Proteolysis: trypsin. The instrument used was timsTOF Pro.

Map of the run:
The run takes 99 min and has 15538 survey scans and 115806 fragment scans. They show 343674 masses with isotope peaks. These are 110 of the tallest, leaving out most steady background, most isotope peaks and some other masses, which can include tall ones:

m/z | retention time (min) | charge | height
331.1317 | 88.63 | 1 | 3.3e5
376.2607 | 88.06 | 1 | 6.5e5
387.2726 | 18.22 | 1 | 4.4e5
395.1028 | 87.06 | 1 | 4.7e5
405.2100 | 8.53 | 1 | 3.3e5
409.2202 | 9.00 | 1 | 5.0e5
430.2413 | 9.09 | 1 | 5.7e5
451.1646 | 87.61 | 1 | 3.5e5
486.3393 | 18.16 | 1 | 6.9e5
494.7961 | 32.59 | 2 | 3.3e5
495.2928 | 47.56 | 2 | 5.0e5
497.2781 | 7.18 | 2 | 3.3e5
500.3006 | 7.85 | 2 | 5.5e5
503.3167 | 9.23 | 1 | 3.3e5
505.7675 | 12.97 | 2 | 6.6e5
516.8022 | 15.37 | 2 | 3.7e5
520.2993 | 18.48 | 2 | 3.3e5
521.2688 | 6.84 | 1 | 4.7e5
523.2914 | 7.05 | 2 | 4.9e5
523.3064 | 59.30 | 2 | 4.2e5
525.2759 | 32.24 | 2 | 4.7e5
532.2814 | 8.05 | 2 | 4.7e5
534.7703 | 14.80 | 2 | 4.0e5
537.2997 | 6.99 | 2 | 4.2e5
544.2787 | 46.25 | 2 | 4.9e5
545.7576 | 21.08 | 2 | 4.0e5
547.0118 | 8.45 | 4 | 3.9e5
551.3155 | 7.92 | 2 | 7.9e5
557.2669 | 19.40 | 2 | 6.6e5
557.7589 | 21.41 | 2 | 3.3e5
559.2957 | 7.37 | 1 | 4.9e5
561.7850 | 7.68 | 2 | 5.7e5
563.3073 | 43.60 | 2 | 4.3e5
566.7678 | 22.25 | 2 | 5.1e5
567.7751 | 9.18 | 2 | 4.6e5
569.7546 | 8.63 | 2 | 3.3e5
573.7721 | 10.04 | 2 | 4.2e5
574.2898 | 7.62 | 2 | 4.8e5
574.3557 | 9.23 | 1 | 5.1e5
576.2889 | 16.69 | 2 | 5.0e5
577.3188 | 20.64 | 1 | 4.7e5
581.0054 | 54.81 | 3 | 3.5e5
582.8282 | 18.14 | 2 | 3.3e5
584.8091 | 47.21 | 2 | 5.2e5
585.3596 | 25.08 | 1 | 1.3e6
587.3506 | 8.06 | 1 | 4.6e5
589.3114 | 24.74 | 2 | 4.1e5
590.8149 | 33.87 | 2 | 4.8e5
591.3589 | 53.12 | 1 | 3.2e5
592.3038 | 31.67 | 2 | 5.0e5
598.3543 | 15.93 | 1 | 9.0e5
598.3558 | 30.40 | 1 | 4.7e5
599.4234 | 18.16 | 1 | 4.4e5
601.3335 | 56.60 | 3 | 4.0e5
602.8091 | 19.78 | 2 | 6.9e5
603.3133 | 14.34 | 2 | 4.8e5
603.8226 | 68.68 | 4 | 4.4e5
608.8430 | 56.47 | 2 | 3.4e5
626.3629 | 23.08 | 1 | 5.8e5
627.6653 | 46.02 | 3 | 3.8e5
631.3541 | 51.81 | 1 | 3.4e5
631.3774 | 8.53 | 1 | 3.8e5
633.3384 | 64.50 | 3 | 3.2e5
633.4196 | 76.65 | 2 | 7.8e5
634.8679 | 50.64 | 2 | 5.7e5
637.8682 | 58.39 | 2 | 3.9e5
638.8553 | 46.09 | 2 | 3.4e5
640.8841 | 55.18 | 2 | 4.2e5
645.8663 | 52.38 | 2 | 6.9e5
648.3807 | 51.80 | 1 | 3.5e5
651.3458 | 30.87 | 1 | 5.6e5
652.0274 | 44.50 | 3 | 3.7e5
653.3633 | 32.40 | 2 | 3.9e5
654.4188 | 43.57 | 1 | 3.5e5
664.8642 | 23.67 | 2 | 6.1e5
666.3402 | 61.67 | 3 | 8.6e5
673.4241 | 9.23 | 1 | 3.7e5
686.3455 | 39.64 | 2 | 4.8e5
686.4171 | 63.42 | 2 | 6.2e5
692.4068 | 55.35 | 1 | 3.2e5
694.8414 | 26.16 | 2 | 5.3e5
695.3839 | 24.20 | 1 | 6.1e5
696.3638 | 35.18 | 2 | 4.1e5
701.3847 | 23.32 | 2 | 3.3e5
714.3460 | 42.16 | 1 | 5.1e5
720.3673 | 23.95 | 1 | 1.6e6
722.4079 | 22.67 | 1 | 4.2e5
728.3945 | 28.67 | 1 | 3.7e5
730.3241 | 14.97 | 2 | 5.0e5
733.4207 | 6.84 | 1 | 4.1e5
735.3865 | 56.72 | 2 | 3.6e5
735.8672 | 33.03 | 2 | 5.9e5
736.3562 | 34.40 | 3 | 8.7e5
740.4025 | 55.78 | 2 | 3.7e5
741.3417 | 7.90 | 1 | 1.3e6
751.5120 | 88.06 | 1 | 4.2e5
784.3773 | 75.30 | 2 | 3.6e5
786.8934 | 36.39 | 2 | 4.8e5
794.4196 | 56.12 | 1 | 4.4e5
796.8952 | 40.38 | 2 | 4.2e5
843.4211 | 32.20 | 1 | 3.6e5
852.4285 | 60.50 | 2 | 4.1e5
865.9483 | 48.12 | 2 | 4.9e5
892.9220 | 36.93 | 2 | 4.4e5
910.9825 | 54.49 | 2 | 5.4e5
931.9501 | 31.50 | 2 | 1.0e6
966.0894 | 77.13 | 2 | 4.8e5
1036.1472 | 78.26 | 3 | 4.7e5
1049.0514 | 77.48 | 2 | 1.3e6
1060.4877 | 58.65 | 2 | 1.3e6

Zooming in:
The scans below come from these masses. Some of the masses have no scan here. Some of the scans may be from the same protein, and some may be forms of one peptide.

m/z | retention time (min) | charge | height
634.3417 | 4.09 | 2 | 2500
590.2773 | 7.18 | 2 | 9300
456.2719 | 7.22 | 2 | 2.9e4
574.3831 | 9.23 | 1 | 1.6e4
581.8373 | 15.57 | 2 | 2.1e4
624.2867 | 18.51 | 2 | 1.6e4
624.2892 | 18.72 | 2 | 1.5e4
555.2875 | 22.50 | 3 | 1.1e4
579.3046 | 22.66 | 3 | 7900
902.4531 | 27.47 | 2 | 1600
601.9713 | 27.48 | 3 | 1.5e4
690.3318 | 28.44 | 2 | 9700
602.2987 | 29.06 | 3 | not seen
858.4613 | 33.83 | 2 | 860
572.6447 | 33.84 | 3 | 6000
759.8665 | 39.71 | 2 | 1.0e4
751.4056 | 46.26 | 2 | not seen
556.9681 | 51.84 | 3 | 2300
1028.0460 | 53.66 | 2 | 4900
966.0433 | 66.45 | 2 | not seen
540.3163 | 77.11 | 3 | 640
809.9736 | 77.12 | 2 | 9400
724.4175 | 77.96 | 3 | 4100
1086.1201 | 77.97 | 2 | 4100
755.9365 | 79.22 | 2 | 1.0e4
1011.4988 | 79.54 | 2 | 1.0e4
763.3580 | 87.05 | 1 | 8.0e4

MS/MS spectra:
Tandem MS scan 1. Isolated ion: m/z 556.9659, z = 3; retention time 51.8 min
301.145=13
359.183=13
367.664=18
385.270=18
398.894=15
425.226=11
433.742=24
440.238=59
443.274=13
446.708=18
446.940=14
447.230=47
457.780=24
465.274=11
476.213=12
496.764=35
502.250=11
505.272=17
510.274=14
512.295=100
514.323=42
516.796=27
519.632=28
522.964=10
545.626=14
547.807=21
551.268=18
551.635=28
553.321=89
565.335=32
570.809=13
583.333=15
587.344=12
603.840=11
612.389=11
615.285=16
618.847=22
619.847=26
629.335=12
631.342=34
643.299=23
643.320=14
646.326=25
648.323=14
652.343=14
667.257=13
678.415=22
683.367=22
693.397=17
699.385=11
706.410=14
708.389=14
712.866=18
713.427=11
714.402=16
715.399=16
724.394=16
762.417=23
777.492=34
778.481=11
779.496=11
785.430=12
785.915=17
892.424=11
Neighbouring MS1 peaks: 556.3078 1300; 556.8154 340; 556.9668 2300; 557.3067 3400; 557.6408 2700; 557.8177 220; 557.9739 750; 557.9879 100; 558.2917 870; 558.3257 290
Ions assigned:
  440.238 y4
  512.295 y9 2+
  547.807 y10 2+
  553.321 y5
  583.333 y11 2+
  618.847 y12 2+
  646.326 b7
  683.367 y13 2+
  779.496 y7
Interpretation: VGFEAAAPM[Oxidation]LIIGAHR - 99%

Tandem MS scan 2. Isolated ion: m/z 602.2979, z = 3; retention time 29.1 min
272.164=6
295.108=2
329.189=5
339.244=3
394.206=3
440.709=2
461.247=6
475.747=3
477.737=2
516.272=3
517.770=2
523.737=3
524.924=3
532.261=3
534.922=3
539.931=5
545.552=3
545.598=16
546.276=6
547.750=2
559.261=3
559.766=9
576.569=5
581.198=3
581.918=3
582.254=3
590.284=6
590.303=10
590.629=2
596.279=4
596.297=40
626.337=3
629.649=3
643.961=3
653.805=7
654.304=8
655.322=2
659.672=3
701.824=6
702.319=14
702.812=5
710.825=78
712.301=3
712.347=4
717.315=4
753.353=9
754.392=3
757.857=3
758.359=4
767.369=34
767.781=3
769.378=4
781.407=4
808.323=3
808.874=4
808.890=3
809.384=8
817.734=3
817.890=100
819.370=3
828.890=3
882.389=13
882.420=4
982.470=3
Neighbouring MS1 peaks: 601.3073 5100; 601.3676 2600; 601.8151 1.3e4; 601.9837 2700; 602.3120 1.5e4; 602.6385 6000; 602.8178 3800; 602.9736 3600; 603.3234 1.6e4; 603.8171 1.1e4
Ions assigned:
  272.164 b3
  461.247 y4
  517.770 b10-H2O 2+
  545.598 y14 3+
  559.766 y9 2+
  590.284 y5
  596.297 parent-H2O 3+
  653.805 y11 2+
  654.304 y11 2+ M+1
  701.824 y12-H2O 2+
  702.319 y12-NH3 2+
  710.825 y12 2+
  753.353 y6
  758.359 y13-H2O 2+
  767.369 y13 2+
  808.890 y14-H2O 2+
  809.384 y14-NH3 2+
  817.890 y14 2+
  882.389 y7
Interpretation: GITINTSHVEYQ[Deamidated]TANR - 98%

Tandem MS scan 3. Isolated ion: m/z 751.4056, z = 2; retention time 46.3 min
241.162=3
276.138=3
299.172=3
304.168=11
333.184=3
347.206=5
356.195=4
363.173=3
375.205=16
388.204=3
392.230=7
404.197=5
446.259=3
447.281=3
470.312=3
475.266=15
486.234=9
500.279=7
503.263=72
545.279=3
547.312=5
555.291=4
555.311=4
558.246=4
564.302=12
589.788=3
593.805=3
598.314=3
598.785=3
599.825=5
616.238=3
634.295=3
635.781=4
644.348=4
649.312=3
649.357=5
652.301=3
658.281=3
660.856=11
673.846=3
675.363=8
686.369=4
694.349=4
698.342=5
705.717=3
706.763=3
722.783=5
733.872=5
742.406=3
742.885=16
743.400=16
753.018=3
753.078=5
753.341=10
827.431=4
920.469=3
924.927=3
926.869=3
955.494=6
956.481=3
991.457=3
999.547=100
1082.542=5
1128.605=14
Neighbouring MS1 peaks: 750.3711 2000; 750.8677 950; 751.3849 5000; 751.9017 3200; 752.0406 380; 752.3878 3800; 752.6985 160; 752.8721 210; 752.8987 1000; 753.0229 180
Ions assigned:
  299.172 internal-VAQ
  304.168 b3
  333.184 y3
  347.206 a4
  356.195 internal-NIQ
  375.205 b4
  446.259 y4
  475.266 a5
  486.234 b5-NH3
  500.279 y9 2+
  503.263 b5
  547.312 y5
  555.291 y10-H2O 2+
  564.302 y10 2+
  599.825 y11 2+
  649.357 y12 2+
  675.363 y6
  742.406 parent-H2O 2+
  742.885 parent-NH3 2+
  827.431 b8
  955.494 b9
  999.547 y9
Interpretation: FGVAQPNIQTLEGK - 75%

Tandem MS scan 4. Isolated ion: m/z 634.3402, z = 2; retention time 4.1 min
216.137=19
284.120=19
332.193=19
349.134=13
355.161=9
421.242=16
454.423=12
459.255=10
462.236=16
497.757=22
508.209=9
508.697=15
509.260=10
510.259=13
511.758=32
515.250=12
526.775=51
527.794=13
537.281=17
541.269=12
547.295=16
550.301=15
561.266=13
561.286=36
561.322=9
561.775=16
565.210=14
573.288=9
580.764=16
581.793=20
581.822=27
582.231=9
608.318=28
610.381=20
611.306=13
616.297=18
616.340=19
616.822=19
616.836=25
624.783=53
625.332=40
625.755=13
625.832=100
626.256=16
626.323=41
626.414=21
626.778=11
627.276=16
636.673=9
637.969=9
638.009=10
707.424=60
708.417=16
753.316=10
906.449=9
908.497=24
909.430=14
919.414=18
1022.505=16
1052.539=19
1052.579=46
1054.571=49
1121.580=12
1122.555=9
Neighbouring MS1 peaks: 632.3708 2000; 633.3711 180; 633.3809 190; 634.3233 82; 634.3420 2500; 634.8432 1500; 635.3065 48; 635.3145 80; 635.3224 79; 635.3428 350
Ions assigned:
  216.137 b2
  511.758 b10 2+
  526.775 y10 2+
  561.266 b6
  561.286 b11 2+
  581.822 y11-H2O 2+
  610.381 y5
  625.332 parent-H2O 2+
  625.832 parent-NH3 2+
  707.424 y6
  908.497 y8
  909.430 b9
  1022.505 b10
  1052.539 y10
  1121.580 b11
Interpretation: SKGSSNPHNLVK - 99%

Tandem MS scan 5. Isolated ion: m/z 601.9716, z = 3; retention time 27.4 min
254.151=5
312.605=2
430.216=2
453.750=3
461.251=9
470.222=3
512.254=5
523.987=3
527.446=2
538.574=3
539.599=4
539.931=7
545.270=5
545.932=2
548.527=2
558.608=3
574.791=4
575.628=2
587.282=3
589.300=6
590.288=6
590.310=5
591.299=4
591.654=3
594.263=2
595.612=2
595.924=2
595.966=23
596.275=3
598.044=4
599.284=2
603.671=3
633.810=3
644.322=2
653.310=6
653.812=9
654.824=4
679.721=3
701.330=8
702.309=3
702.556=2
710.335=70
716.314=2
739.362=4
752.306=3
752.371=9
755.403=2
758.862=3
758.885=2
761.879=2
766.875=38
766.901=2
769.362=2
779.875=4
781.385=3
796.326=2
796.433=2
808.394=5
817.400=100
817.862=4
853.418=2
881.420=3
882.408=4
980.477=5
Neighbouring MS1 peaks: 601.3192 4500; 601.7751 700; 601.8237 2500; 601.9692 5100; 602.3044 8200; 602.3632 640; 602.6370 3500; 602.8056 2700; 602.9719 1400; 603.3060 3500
Compared with scan 2, this peptide measures about 0.98 Da lighter. The peaks in common include that scan's y4. Moved by the same mass, divided by the ion's charge: scan 2's y5 to 589.300, y6 to 752.371, y7 to 881.420, y11 2+ to 653.310, y12 2+ to 710.335.
Ions assigned:
  254.151 b3-H2O
  461.251 y4
  545.270 y14 3+
  589.300 y5
  595.966 parent-H2O 3+
  653.310 y11 2+
  701.330 y12-H2O 2+
  710.335 y12 2+
  752.371 y6
  766.875 y13 2+
  808.394 y14-H2O 2+
  817.400 y14 2+
  881.420 y7
  980.477 y8
Interpretation: GITINTSHVEYQTANR - 99%

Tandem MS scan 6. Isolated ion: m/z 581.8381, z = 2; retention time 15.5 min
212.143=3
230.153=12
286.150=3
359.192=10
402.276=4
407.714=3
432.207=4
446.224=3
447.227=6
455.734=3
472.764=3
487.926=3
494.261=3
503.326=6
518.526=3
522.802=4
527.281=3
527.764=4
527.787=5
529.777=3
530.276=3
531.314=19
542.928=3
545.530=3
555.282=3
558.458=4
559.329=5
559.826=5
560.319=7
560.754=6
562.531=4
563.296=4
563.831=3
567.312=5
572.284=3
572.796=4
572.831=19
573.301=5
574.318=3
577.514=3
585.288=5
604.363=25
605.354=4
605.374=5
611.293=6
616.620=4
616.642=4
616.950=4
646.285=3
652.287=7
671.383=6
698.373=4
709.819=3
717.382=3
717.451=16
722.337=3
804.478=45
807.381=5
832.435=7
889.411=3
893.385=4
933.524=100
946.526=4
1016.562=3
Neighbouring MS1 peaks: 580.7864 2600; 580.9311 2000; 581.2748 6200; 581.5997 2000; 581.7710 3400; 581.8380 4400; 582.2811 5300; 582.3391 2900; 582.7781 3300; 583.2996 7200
Ions assigned:
  212.143 b2-H2O
  230.153 b2
  359.192 b3
  402.276 y4
  407.714 b8-H2O 2+
  446.224 b4
  503.326 y5
  522.802 y10-NH3 2+
  531.314 y10 2+
  572.831 parent-H2O 2+
  604.363 y6
  717.451 y7
  804.478 y8
  832.435 b8
  933.524 y9
  1016.562 b10
Interpretation: TKESLTTALAK - 99%

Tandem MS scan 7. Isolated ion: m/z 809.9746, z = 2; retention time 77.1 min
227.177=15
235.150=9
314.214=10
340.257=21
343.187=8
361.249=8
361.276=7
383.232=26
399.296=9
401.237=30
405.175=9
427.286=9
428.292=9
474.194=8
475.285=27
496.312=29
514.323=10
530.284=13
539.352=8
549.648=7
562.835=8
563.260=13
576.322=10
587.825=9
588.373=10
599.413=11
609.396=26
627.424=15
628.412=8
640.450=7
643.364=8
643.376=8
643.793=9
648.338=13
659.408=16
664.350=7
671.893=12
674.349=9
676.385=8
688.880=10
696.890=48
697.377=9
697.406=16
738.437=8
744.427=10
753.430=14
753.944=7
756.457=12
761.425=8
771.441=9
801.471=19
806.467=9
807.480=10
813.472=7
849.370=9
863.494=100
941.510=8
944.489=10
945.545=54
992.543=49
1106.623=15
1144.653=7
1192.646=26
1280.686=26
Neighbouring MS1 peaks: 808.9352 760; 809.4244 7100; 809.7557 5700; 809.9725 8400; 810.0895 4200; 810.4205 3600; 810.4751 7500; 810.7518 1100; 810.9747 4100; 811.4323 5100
Ions assigned:
  227.177 b2
  340.257 b3
  361.249 y3
  399.296 a4
  401.237 internal-LLSS
  405.175 internal-EGFA
  427.286 b4
  475.285 y4
  496.312 b5-H2O
  514.323 b5
  587.825 y11-H2O 2+
  588.373 y5
  609.396 b6-H2O
  659.408 y6
  696.890 y13 2+
  738.437 b7-H2O
  744.427 y14-H2O 2+
  753.430 y14 2+
  756.457 b7
  801.471 parent-NH3 2+
  806.467 y7
  813.472 b8
  863.494 y8
  992.543 y9
  1144.653 b11
  1192.646 y11
Interpretation: ILLSSLEGFAINTIK - 99%

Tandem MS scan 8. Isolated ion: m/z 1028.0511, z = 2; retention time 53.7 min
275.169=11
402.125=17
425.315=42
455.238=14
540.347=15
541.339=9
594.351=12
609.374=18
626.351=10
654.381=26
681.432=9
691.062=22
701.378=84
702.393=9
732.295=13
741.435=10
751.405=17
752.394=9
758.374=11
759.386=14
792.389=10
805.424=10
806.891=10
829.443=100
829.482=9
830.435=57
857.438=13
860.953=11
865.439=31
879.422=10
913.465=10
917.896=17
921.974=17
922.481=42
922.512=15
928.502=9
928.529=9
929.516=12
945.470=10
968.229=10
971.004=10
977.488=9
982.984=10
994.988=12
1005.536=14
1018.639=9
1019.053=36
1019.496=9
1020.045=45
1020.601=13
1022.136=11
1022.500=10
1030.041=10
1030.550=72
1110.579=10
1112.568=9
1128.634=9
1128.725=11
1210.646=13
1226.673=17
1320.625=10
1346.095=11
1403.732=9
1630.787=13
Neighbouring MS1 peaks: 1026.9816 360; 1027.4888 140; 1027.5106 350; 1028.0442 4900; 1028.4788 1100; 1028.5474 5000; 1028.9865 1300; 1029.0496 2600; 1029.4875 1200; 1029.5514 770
Ions assigned:
  275.169 y3
  402.125 internal-DNN[Deamidated]G
  425.315 b4
  540.347 b5
  654.381 b6
  701.378 y7
  751.405 b7-H2O
  752.394 b7-NH3
  758.374 y16 2+
  806.891 y17-H2O 2+
  829.443 y9
  865.439 y18 2+
  913.465 y19-NH3 2+
  921.974 y19 2+
  928.502 y10
  1019.053 parent-H2O 2+
  1110.579 b11-NH3
  1128.634 y12
  1226.673 b12
  1630.787 y17
Interpretation: VLLVDNN[Deamidated]GTVTVGAPTVEGAK - 70%

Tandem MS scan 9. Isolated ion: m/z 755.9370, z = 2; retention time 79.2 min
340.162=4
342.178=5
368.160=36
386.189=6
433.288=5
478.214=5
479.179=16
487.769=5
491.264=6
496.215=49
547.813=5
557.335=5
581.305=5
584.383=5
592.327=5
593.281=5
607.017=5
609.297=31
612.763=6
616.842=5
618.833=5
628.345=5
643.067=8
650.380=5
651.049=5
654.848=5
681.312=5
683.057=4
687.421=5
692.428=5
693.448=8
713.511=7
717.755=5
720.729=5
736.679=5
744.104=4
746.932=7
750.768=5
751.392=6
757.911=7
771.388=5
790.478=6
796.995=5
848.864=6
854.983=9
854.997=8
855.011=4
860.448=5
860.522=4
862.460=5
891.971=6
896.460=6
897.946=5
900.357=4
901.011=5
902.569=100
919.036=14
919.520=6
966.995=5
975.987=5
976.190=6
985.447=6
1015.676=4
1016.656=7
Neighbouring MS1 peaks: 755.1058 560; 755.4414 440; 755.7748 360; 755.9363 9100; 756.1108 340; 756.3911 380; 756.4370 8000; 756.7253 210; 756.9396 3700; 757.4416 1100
Ions assigned: no ion series assigned
Interpretation: no peptide assigned

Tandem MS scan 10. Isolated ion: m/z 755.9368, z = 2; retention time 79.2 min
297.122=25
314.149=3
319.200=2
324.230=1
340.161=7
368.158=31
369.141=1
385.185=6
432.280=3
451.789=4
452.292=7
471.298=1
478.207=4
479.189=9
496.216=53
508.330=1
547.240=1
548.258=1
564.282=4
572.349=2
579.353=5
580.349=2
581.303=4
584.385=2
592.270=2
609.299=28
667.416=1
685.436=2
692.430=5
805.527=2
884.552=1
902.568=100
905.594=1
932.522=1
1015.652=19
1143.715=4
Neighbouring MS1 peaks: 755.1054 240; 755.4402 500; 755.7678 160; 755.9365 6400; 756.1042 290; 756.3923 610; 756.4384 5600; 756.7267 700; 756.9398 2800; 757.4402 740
Ions assigned:
  297.122 b3-NH3
  314.149 b3
  319.200 y3
  324.230 internal-IPI
  368.158 b4-NH3
  385.185 b4
  432.280 y4
  451.789 y8 2+
  471.298 internal-PIIF
  478.207 b5-H2O
  479.189 b5-NH3
  496.216 b5
  508.330 y9 2+
  579.353 y5
  581.303 a6
  584.385 internal-PIIFL
  592.270 b6-NH3
  609.299 b6
  692.430 y6
  805.527 y7
  884.552 y8-H2O
  902.568 y8
  932.522 b9
  1015.652 y9
Interpretation: QANAE[Dehydrated]IPIIFLTAK - 90%

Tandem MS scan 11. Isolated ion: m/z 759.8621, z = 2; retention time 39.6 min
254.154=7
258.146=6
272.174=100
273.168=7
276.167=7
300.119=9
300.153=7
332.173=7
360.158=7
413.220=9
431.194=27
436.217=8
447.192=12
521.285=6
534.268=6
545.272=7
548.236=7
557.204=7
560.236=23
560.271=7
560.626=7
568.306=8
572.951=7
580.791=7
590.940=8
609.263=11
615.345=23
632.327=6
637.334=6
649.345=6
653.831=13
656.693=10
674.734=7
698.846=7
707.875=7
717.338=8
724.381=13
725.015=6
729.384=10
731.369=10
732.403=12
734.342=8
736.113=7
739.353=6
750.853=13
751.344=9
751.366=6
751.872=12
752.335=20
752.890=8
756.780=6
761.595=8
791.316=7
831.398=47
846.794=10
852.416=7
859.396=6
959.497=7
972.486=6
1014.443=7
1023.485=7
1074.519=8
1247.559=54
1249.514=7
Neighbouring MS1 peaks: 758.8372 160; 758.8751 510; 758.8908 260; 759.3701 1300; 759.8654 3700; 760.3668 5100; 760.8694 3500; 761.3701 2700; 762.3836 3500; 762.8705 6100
Ions assigned:
  258.146 internal-EK
  272.174 y2
  360.158 b3
  431.194 b4
  534.268 y4
  560.236 b5
  653.831 y11 2+
  734.342 y6
  750.853 parent-H2O 2+
  751.344 parent-NH3 2+
  831.398 y7
  959.497 y8
  1247.559 b11
Interpretation: [Gln->pyro-Glu]-QTFAEKPAEFDPR - 99%

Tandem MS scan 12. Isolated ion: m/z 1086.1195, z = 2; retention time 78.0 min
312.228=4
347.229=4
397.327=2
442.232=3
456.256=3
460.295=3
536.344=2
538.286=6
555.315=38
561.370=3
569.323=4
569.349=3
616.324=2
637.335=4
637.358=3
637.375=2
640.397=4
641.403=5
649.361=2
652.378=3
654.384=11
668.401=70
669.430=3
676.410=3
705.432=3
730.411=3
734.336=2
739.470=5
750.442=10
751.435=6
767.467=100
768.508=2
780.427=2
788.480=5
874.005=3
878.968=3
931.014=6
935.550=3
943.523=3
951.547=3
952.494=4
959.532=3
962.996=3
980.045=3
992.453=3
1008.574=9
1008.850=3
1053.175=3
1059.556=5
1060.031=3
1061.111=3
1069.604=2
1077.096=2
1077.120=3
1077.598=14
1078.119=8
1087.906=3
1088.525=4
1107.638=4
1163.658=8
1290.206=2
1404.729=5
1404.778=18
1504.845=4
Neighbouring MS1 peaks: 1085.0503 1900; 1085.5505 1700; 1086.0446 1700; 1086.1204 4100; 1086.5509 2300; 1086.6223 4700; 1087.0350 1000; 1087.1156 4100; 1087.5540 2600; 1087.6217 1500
Ions assigned:
  312.228 b3
  347.229 y3
  538.286 b5-NH3
  555.315 b5
  561.370 y5
  668.401 b6
  739.470 a7
  750.442 b7-NH3
  767.467 b7
  788.480 y7
  935.550 b9
  951.547 y8
  980.045 y18 2+
  1008.574 y9
  1077.120 parent-H2O 2+
  1077.598 parent-NH3 2+
  1107.638 y10
  1163.658 b11
  1404.778 y13
Interpretation: VIVNEIVPAEVGYLNTIISK - 99%

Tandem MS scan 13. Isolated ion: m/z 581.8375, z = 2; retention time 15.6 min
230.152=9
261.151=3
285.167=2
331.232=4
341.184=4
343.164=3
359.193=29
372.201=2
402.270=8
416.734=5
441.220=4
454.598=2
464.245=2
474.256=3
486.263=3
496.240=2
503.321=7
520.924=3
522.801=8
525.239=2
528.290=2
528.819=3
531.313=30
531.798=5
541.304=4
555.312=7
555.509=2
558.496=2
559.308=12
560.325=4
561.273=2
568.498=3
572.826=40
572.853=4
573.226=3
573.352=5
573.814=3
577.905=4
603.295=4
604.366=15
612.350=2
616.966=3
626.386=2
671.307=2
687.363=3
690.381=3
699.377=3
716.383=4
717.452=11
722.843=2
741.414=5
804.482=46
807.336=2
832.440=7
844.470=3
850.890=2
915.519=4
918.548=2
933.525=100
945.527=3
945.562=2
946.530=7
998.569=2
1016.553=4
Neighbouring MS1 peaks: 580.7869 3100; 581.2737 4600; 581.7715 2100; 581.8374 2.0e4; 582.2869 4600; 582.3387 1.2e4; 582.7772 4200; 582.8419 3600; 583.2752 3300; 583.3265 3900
The same precursor as scan 6 and at about the same time. The peaks in common include scan 6's b10, y4, y5, y6, y7, y8, y9 and y10 2+.
Ions assigned:
  230.152 b2
  331.232 y3
  341.184 b3-H2O
  359.193 b3
  372.201 b7-H2O 2+
  402.270 y4
  503.321 y5
  522.801 y10-NH3 2+
  531.313 y10 2+
  541.304 b5-H2O
  559.308 b5
  572.826 parent-H2O 2+
  604.366 y6
  717.452 y7
  804.482 y8
  832.440 b8
  915.519 y9-H2O
  933.525 y9
  945.527 b9
  1016.553 b10
Interpretation: TKESLTTALAK - 99%

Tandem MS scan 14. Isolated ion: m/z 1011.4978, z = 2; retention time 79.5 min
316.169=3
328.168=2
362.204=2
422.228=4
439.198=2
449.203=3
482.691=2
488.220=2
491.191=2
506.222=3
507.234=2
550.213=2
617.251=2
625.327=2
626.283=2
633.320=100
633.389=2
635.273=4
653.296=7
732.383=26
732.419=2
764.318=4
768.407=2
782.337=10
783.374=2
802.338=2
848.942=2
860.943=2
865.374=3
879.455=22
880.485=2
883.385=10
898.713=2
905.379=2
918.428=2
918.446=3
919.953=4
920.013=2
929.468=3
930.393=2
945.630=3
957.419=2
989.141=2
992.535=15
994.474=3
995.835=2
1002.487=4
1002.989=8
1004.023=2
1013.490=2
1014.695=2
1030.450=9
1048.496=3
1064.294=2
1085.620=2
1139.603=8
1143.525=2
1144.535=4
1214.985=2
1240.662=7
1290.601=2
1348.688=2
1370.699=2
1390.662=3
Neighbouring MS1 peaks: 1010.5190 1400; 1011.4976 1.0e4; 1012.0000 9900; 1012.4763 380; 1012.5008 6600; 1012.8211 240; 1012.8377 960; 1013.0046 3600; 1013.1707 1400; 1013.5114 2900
Ions assigned:
  316.169 b3-H2O
  362.204 internal-TFL
  422.228 y4
  449.203 b4
  488.220 b5-H2O
  506.222 b5
  633.320 y6
  635.273 b6-H2O
  653.296 b6
  732.383 y7
  764.318 b7-H2O
  782.337 b7
  865.374 b8-H2O
  879.455 y8
  883.385 b8
  918.446 y16 2+
  992.535 y9
  1002.487 parent-H2O 2+
  1002.989 parent-NH3 2+
  1030.450 b9
  1139.603 y10
  1143.525 b10
  1240.662 y11
  1290.601 b11
Interpretation: SVFDGFETFLFVPNSTSK - 99%

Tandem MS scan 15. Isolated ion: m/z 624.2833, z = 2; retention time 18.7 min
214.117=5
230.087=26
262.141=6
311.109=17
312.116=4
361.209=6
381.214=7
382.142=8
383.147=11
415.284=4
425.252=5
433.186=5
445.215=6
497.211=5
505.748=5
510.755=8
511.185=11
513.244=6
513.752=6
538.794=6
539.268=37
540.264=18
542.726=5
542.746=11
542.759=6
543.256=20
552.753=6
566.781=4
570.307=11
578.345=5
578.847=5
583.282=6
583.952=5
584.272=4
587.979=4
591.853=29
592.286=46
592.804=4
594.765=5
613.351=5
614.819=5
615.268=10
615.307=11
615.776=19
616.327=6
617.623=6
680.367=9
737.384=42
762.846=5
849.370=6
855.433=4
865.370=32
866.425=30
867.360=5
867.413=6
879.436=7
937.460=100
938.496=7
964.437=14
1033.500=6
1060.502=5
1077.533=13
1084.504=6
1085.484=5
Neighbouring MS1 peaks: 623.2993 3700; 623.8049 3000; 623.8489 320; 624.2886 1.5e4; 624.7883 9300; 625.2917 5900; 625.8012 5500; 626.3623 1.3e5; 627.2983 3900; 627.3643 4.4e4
Ions assigned:
  311.109 b2
  381.214 y3
  382.142 b3
  510.755 y10-CH4SO 2+
  511.185 b4
  542.746 y10 2+
  592.286 y5-NH3
  615.268 parent-H2O 2+
  615.776 parent-NH3 2+
  680.367 y6
  737.384 y7
  866.425 y8
  867.360 b8
  937.460 y9
  1084.504 y10
Interpretation: YM[Oxidation]AQ[Deamidated]GAVEYAK - 99%

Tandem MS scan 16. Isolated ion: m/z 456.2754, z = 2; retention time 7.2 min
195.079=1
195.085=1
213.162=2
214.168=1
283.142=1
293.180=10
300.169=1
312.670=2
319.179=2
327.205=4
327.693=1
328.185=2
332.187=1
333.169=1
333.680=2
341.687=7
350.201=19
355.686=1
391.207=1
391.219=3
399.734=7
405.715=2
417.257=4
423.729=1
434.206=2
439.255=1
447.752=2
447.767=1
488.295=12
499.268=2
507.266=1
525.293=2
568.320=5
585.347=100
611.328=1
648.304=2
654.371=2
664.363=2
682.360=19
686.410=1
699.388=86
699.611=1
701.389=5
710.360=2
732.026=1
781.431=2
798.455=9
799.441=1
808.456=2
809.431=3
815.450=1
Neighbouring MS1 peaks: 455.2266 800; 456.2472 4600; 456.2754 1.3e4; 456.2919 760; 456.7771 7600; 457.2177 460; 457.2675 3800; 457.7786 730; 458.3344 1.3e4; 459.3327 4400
Ions assigned:
  213.162 b2
  283.142 internal-NPA
  293.180 y5 2+
  327.205 b3
  341.687 y6-NH3 2+
  350.201 y6 2+
  391.219 y7-NH3 2+
  399.734 y7 2+
  417.257 y3
  447.767 parent-NH3 2+
  488.295 y4
  568.320 y5-NH3
  585.347 y5
  682.360 y6-NH3
  699.388 y6
  781.431 y7-NH3
  798.455 y7
Interpretation: LVNPANKR - 99%

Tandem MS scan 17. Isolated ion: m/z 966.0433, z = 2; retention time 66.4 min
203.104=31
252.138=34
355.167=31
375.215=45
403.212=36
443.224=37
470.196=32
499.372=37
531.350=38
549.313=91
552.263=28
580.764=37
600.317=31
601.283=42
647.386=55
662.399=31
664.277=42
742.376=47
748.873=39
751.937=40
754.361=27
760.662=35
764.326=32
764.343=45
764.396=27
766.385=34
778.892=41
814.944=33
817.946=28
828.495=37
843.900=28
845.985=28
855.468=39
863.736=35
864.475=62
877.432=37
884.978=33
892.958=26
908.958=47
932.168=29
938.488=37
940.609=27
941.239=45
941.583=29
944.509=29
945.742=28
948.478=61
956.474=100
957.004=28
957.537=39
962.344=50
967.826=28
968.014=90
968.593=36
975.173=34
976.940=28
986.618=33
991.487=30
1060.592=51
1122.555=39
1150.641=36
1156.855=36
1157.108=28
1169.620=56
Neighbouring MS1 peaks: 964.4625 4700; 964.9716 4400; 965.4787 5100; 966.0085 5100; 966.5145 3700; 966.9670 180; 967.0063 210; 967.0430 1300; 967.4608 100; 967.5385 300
Ions assigned:
  531.350 y5
  742.376 b15-H2O 2+
  751.937 y15 2+
  957.537 parent-NH3 2+
  991.487 b9
Interpretation: [Gln->pyro-Glu]-QAVFPLSQHIGAPATAIVK - 60%; SLINLGGSKSISISVAGGGGR via the M+1 peak - 10%
More than one sequence is compatible with the scan.

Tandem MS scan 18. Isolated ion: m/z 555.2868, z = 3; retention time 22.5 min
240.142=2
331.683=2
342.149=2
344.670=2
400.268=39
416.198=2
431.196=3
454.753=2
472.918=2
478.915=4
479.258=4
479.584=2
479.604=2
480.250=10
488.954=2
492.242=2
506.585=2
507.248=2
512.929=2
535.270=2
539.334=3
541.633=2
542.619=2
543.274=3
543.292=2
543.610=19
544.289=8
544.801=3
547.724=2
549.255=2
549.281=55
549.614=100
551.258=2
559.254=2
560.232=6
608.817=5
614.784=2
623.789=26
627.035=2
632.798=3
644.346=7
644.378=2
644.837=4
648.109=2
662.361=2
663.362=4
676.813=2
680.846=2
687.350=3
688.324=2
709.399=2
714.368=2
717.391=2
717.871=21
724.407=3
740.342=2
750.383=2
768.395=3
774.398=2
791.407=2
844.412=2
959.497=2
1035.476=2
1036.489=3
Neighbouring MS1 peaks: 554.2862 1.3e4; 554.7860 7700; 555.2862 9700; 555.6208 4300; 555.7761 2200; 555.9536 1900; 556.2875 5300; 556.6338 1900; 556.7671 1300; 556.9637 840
Ions assigned:
  331.683 y5 2+
  344.670 b6-NH3 2+
  400.268 y3
  431.196 b4-NH3
  478.915 y12 3+
  480.250 y8 2+
  544.289 y9 2+
  549.281 parent-H2O 3+
  549.614 parent-NH3 3+
  559.254 b5-H2O
  560.232 b5-NH3
  608.817 y10 2+
  623.789 b11-H2O 2+
  632.798 b11 2+
  644.346 y11 2+
  662.361 y5
  687.350 b6-H2O
  688.324 b6-NH3
  717.871 y12 2+
  768.395 y13 2+
  791.407 y6
  959.497 y8
Interpretation: QTFAEKPAEFDPRK - 99%

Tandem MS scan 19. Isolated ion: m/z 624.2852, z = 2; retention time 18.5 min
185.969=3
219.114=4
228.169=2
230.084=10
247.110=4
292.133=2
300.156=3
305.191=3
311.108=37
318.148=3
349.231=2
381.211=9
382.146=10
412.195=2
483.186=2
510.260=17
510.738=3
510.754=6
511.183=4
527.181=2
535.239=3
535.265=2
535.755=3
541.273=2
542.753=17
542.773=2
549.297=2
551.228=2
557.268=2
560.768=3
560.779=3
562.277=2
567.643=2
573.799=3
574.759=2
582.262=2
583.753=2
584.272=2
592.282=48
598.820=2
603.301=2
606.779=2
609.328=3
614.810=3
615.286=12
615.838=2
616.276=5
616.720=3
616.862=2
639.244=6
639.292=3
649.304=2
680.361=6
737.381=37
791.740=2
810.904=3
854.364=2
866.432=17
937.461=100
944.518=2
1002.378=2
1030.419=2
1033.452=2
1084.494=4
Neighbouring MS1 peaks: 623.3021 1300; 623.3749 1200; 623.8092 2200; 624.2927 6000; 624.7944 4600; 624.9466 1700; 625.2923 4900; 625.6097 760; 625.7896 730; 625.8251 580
The same precursor as scan 15 and at about the same time. Recurring here: that scan's b4, y3, y6, y7, y8, y9, y10 and y10 2+.
Ions assigned:
  247.110 b2-CH4SO
  300.156 internal-AVE
  311.108 b2
  381.211 y3
  382.146 b3
  510.260 y4
  510.754 y10-CH4SO 2+
  511.183 b4
  542.753 y10 2+
  592.282 parent-CH4SO 2+
  609.328 y5
  615.286 parent-H2O 2+
  639.244 b6
  680.361 y6
  737.381 y7
  866.432 y8
  937.461 y9
  1030.419 b9
  1084.494 y10
Interpretation: YM[Oxidation]AQ[Deamidated]GAVEYAK - 99%

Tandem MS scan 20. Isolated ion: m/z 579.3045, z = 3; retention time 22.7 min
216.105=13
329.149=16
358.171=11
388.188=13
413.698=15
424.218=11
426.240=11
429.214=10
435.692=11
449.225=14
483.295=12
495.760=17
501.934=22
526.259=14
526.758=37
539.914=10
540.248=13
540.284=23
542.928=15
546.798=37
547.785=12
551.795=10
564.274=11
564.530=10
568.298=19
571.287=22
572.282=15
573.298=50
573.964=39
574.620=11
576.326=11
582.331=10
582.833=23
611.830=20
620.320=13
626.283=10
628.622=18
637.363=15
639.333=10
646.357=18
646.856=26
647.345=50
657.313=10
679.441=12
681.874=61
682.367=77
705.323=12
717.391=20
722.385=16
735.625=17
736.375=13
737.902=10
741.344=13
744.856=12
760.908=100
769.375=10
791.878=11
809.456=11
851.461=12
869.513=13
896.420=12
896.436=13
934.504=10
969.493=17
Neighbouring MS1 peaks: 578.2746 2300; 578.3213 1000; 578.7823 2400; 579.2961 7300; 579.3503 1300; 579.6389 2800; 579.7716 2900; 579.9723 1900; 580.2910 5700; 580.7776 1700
Ions assigned:
  358.171 internal-SAAQ
  424.218 y3
  426.240 y7 2+
  546.798 y9 2+
  573.298 parent-H2O 3+
  582.331 y10 2+
  626.283 b7-H2O
  646.357 y11 2+
  646.856 y11 2+ M+1
  681.874 y12 2+
  717.391 y13 2+
  760.908 y14 2+
  851.461 y7
Interpretation: TNSAAQAQILAKDYNK - 99%

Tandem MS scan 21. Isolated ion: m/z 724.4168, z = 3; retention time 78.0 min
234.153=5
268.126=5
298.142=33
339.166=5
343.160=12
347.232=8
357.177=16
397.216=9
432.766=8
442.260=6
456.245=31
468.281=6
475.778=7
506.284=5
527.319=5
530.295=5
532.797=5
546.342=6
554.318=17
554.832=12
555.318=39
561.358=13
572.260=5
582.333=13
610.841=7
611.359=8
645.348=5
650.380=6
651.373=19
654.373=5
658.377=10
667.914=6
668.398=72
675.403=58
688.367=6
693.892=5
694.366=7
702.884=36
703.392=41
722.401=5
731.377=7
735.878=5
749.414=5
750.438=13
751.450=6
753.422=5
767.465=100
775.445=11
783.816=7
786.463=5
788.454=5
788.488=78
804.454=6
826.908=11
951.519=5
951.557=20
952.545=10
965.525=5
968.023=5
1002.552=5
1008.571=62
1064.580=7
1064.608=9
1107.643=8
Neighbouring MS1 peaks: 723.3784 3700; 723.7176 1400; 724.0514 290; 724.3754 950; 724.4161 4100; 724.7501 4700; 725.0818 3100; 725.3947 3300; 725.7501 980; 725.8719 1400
The same neutral mass as scan 12, in a different charge state and at about the same time. Recurring here: scan 12's b6, b7, y3, y5, y7, y8, y9 and y10.
Ions assigned:
  298.142 internal-PAE
  339.166 internal-NEI-H2O
  343.160 internal-VNE
  347.232 y3
  357.177 internal-NEI
  456.245 internal-IVNE
  527.319 a5
  554.318 y10 2+
  555.318 b5
  561.358 y5
  645.348 y12-H2O 2+
  650.380 b6-H2O
  651.373 b6-NH3
  654.373 y12 2+
  658.377 y6-NH3
  668.398 b6
  675.403 y6
  693.892 y13-H2O 2+
  694.366 y13-NH3 2+
  702.884 y13 2+
  703.392 y13 2+ M+1
  750.438 b7-NH3
  767.465 b7
  788.488 y7
  951.557 y8
  1008.571 y9
  1064.608 b10
  1107.643 y10
Interpretation: VIVNEIVPAEVGYLNTIISK - 99%

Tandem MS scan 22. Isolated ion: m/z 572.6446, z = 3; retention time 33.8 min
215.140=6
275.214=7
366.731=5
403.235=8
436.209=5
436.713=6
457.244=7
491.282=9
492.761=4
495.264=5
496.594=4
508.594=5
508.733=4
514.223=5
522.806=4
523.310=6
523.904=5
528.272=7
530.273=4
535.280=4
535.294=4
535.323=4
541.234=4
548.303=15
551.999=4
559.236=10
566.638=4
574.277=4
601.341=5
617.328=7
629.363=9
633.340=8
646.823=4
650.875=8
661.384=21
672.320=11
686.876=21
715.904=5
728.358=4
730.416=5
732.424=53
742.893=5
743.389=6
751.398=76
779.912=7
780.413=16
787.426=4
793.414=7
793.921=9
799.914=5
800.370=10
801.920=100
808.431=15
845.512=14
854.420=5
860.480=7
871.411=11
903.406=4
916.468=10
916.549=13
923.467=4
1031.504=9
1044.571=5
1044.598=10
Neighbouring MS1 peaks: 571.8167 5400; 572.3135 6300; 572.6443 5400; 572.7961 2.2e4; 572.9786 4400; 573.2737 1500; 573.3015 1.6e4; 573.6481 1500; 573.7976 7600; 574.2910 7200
Ions assigned:
  215.140 b2
  491.282 y4
  522.806 y10 2+
  548.303 y5
  566.638 parent-H2O 3+
  629.363 y12 2+
  661.384 y6
  672.320 b6
  686.876 y13 2+
  732.424 y7
  742.893 y14-NH3 2+
  743.389 y14-NH3 2+ M+1
  751.398 y14 2+
  793.414 y15-NH3 2+
  793.921 y15-NH3 2+ M+1
  800.370 b7
  801.920 y15 2+
  845.512 y8
  871.411 b8
  916.549 y9
  1044.598 y10
Interpretation: ITEDNVQAIALGTDKK - 99%
Looks chimeric with: IDEGIDVVER [z=2] - y5 617.328, y7 787.426, y8 916.468, y9 1031.504

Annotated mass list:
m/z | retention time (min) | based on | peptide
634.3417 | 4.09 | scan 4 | SKGSSNPHNLVK
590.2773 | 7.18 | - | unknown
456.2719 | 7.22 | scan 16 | LVNPANKR
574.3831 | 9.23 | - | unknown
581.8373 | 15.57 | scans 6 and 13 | TKESLTTALAK
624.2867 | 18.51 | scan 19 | YM[Oxidation]AQ[Deamidated]GAVEYAK
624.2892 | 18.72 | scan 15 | YM[Oxidation]AQ[Deamidated]GAVEYAK
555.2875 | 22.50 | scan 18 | QTFAEKPAEFDPRK
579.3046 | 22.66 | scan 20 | TNSAAQAQILAKDYNK
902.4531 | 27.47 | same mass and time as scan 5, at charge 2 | GITINTSHVEYQTANR
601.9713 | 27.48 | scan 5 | GITINTSHVEYQTANR
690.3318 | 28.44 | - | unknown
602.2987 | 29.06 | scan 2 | GITINTSHVEYQ[Deamidated]TANR
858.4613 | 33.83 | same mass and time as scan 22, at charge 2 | ITEDNVQAIALGTDKK
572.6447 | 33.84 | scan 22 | ITEDNVQAIALGTDKK
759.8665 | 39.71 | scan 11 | [Gln->pyro-Glu]-QTFAEKPAEFDPR
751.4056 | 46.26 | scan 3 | FGVAQPNIQTLEGK (uncertain)
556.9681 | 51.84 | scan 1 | VGFEAAAPM[Oxidation]LIIGAHR
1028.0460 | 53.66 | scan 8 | VLLVDNN[Deamidated]GTVTVGAPTVEGAK (uncertain)
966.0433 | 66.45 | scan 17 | [Gln->pyro-Glu]-QAVFPLSQHIGAPATAIVK (uncertain)
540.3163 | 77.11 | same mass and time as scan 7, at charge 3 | ILLSSLEGFAINTIK
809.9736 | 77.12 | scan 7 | ILLSSLEGFAINTIK
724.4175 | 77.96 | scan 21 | VIVNEIVPAEVGYLNTIISK
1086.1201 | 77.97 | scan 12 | VIVNEIVPAEVGYLNTIISK
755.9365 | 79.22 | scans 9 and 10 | QANAE[Dehydrated]IPIIFLTAK
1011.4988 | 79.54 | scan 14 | SVFDGFETFLFVPNSTSK
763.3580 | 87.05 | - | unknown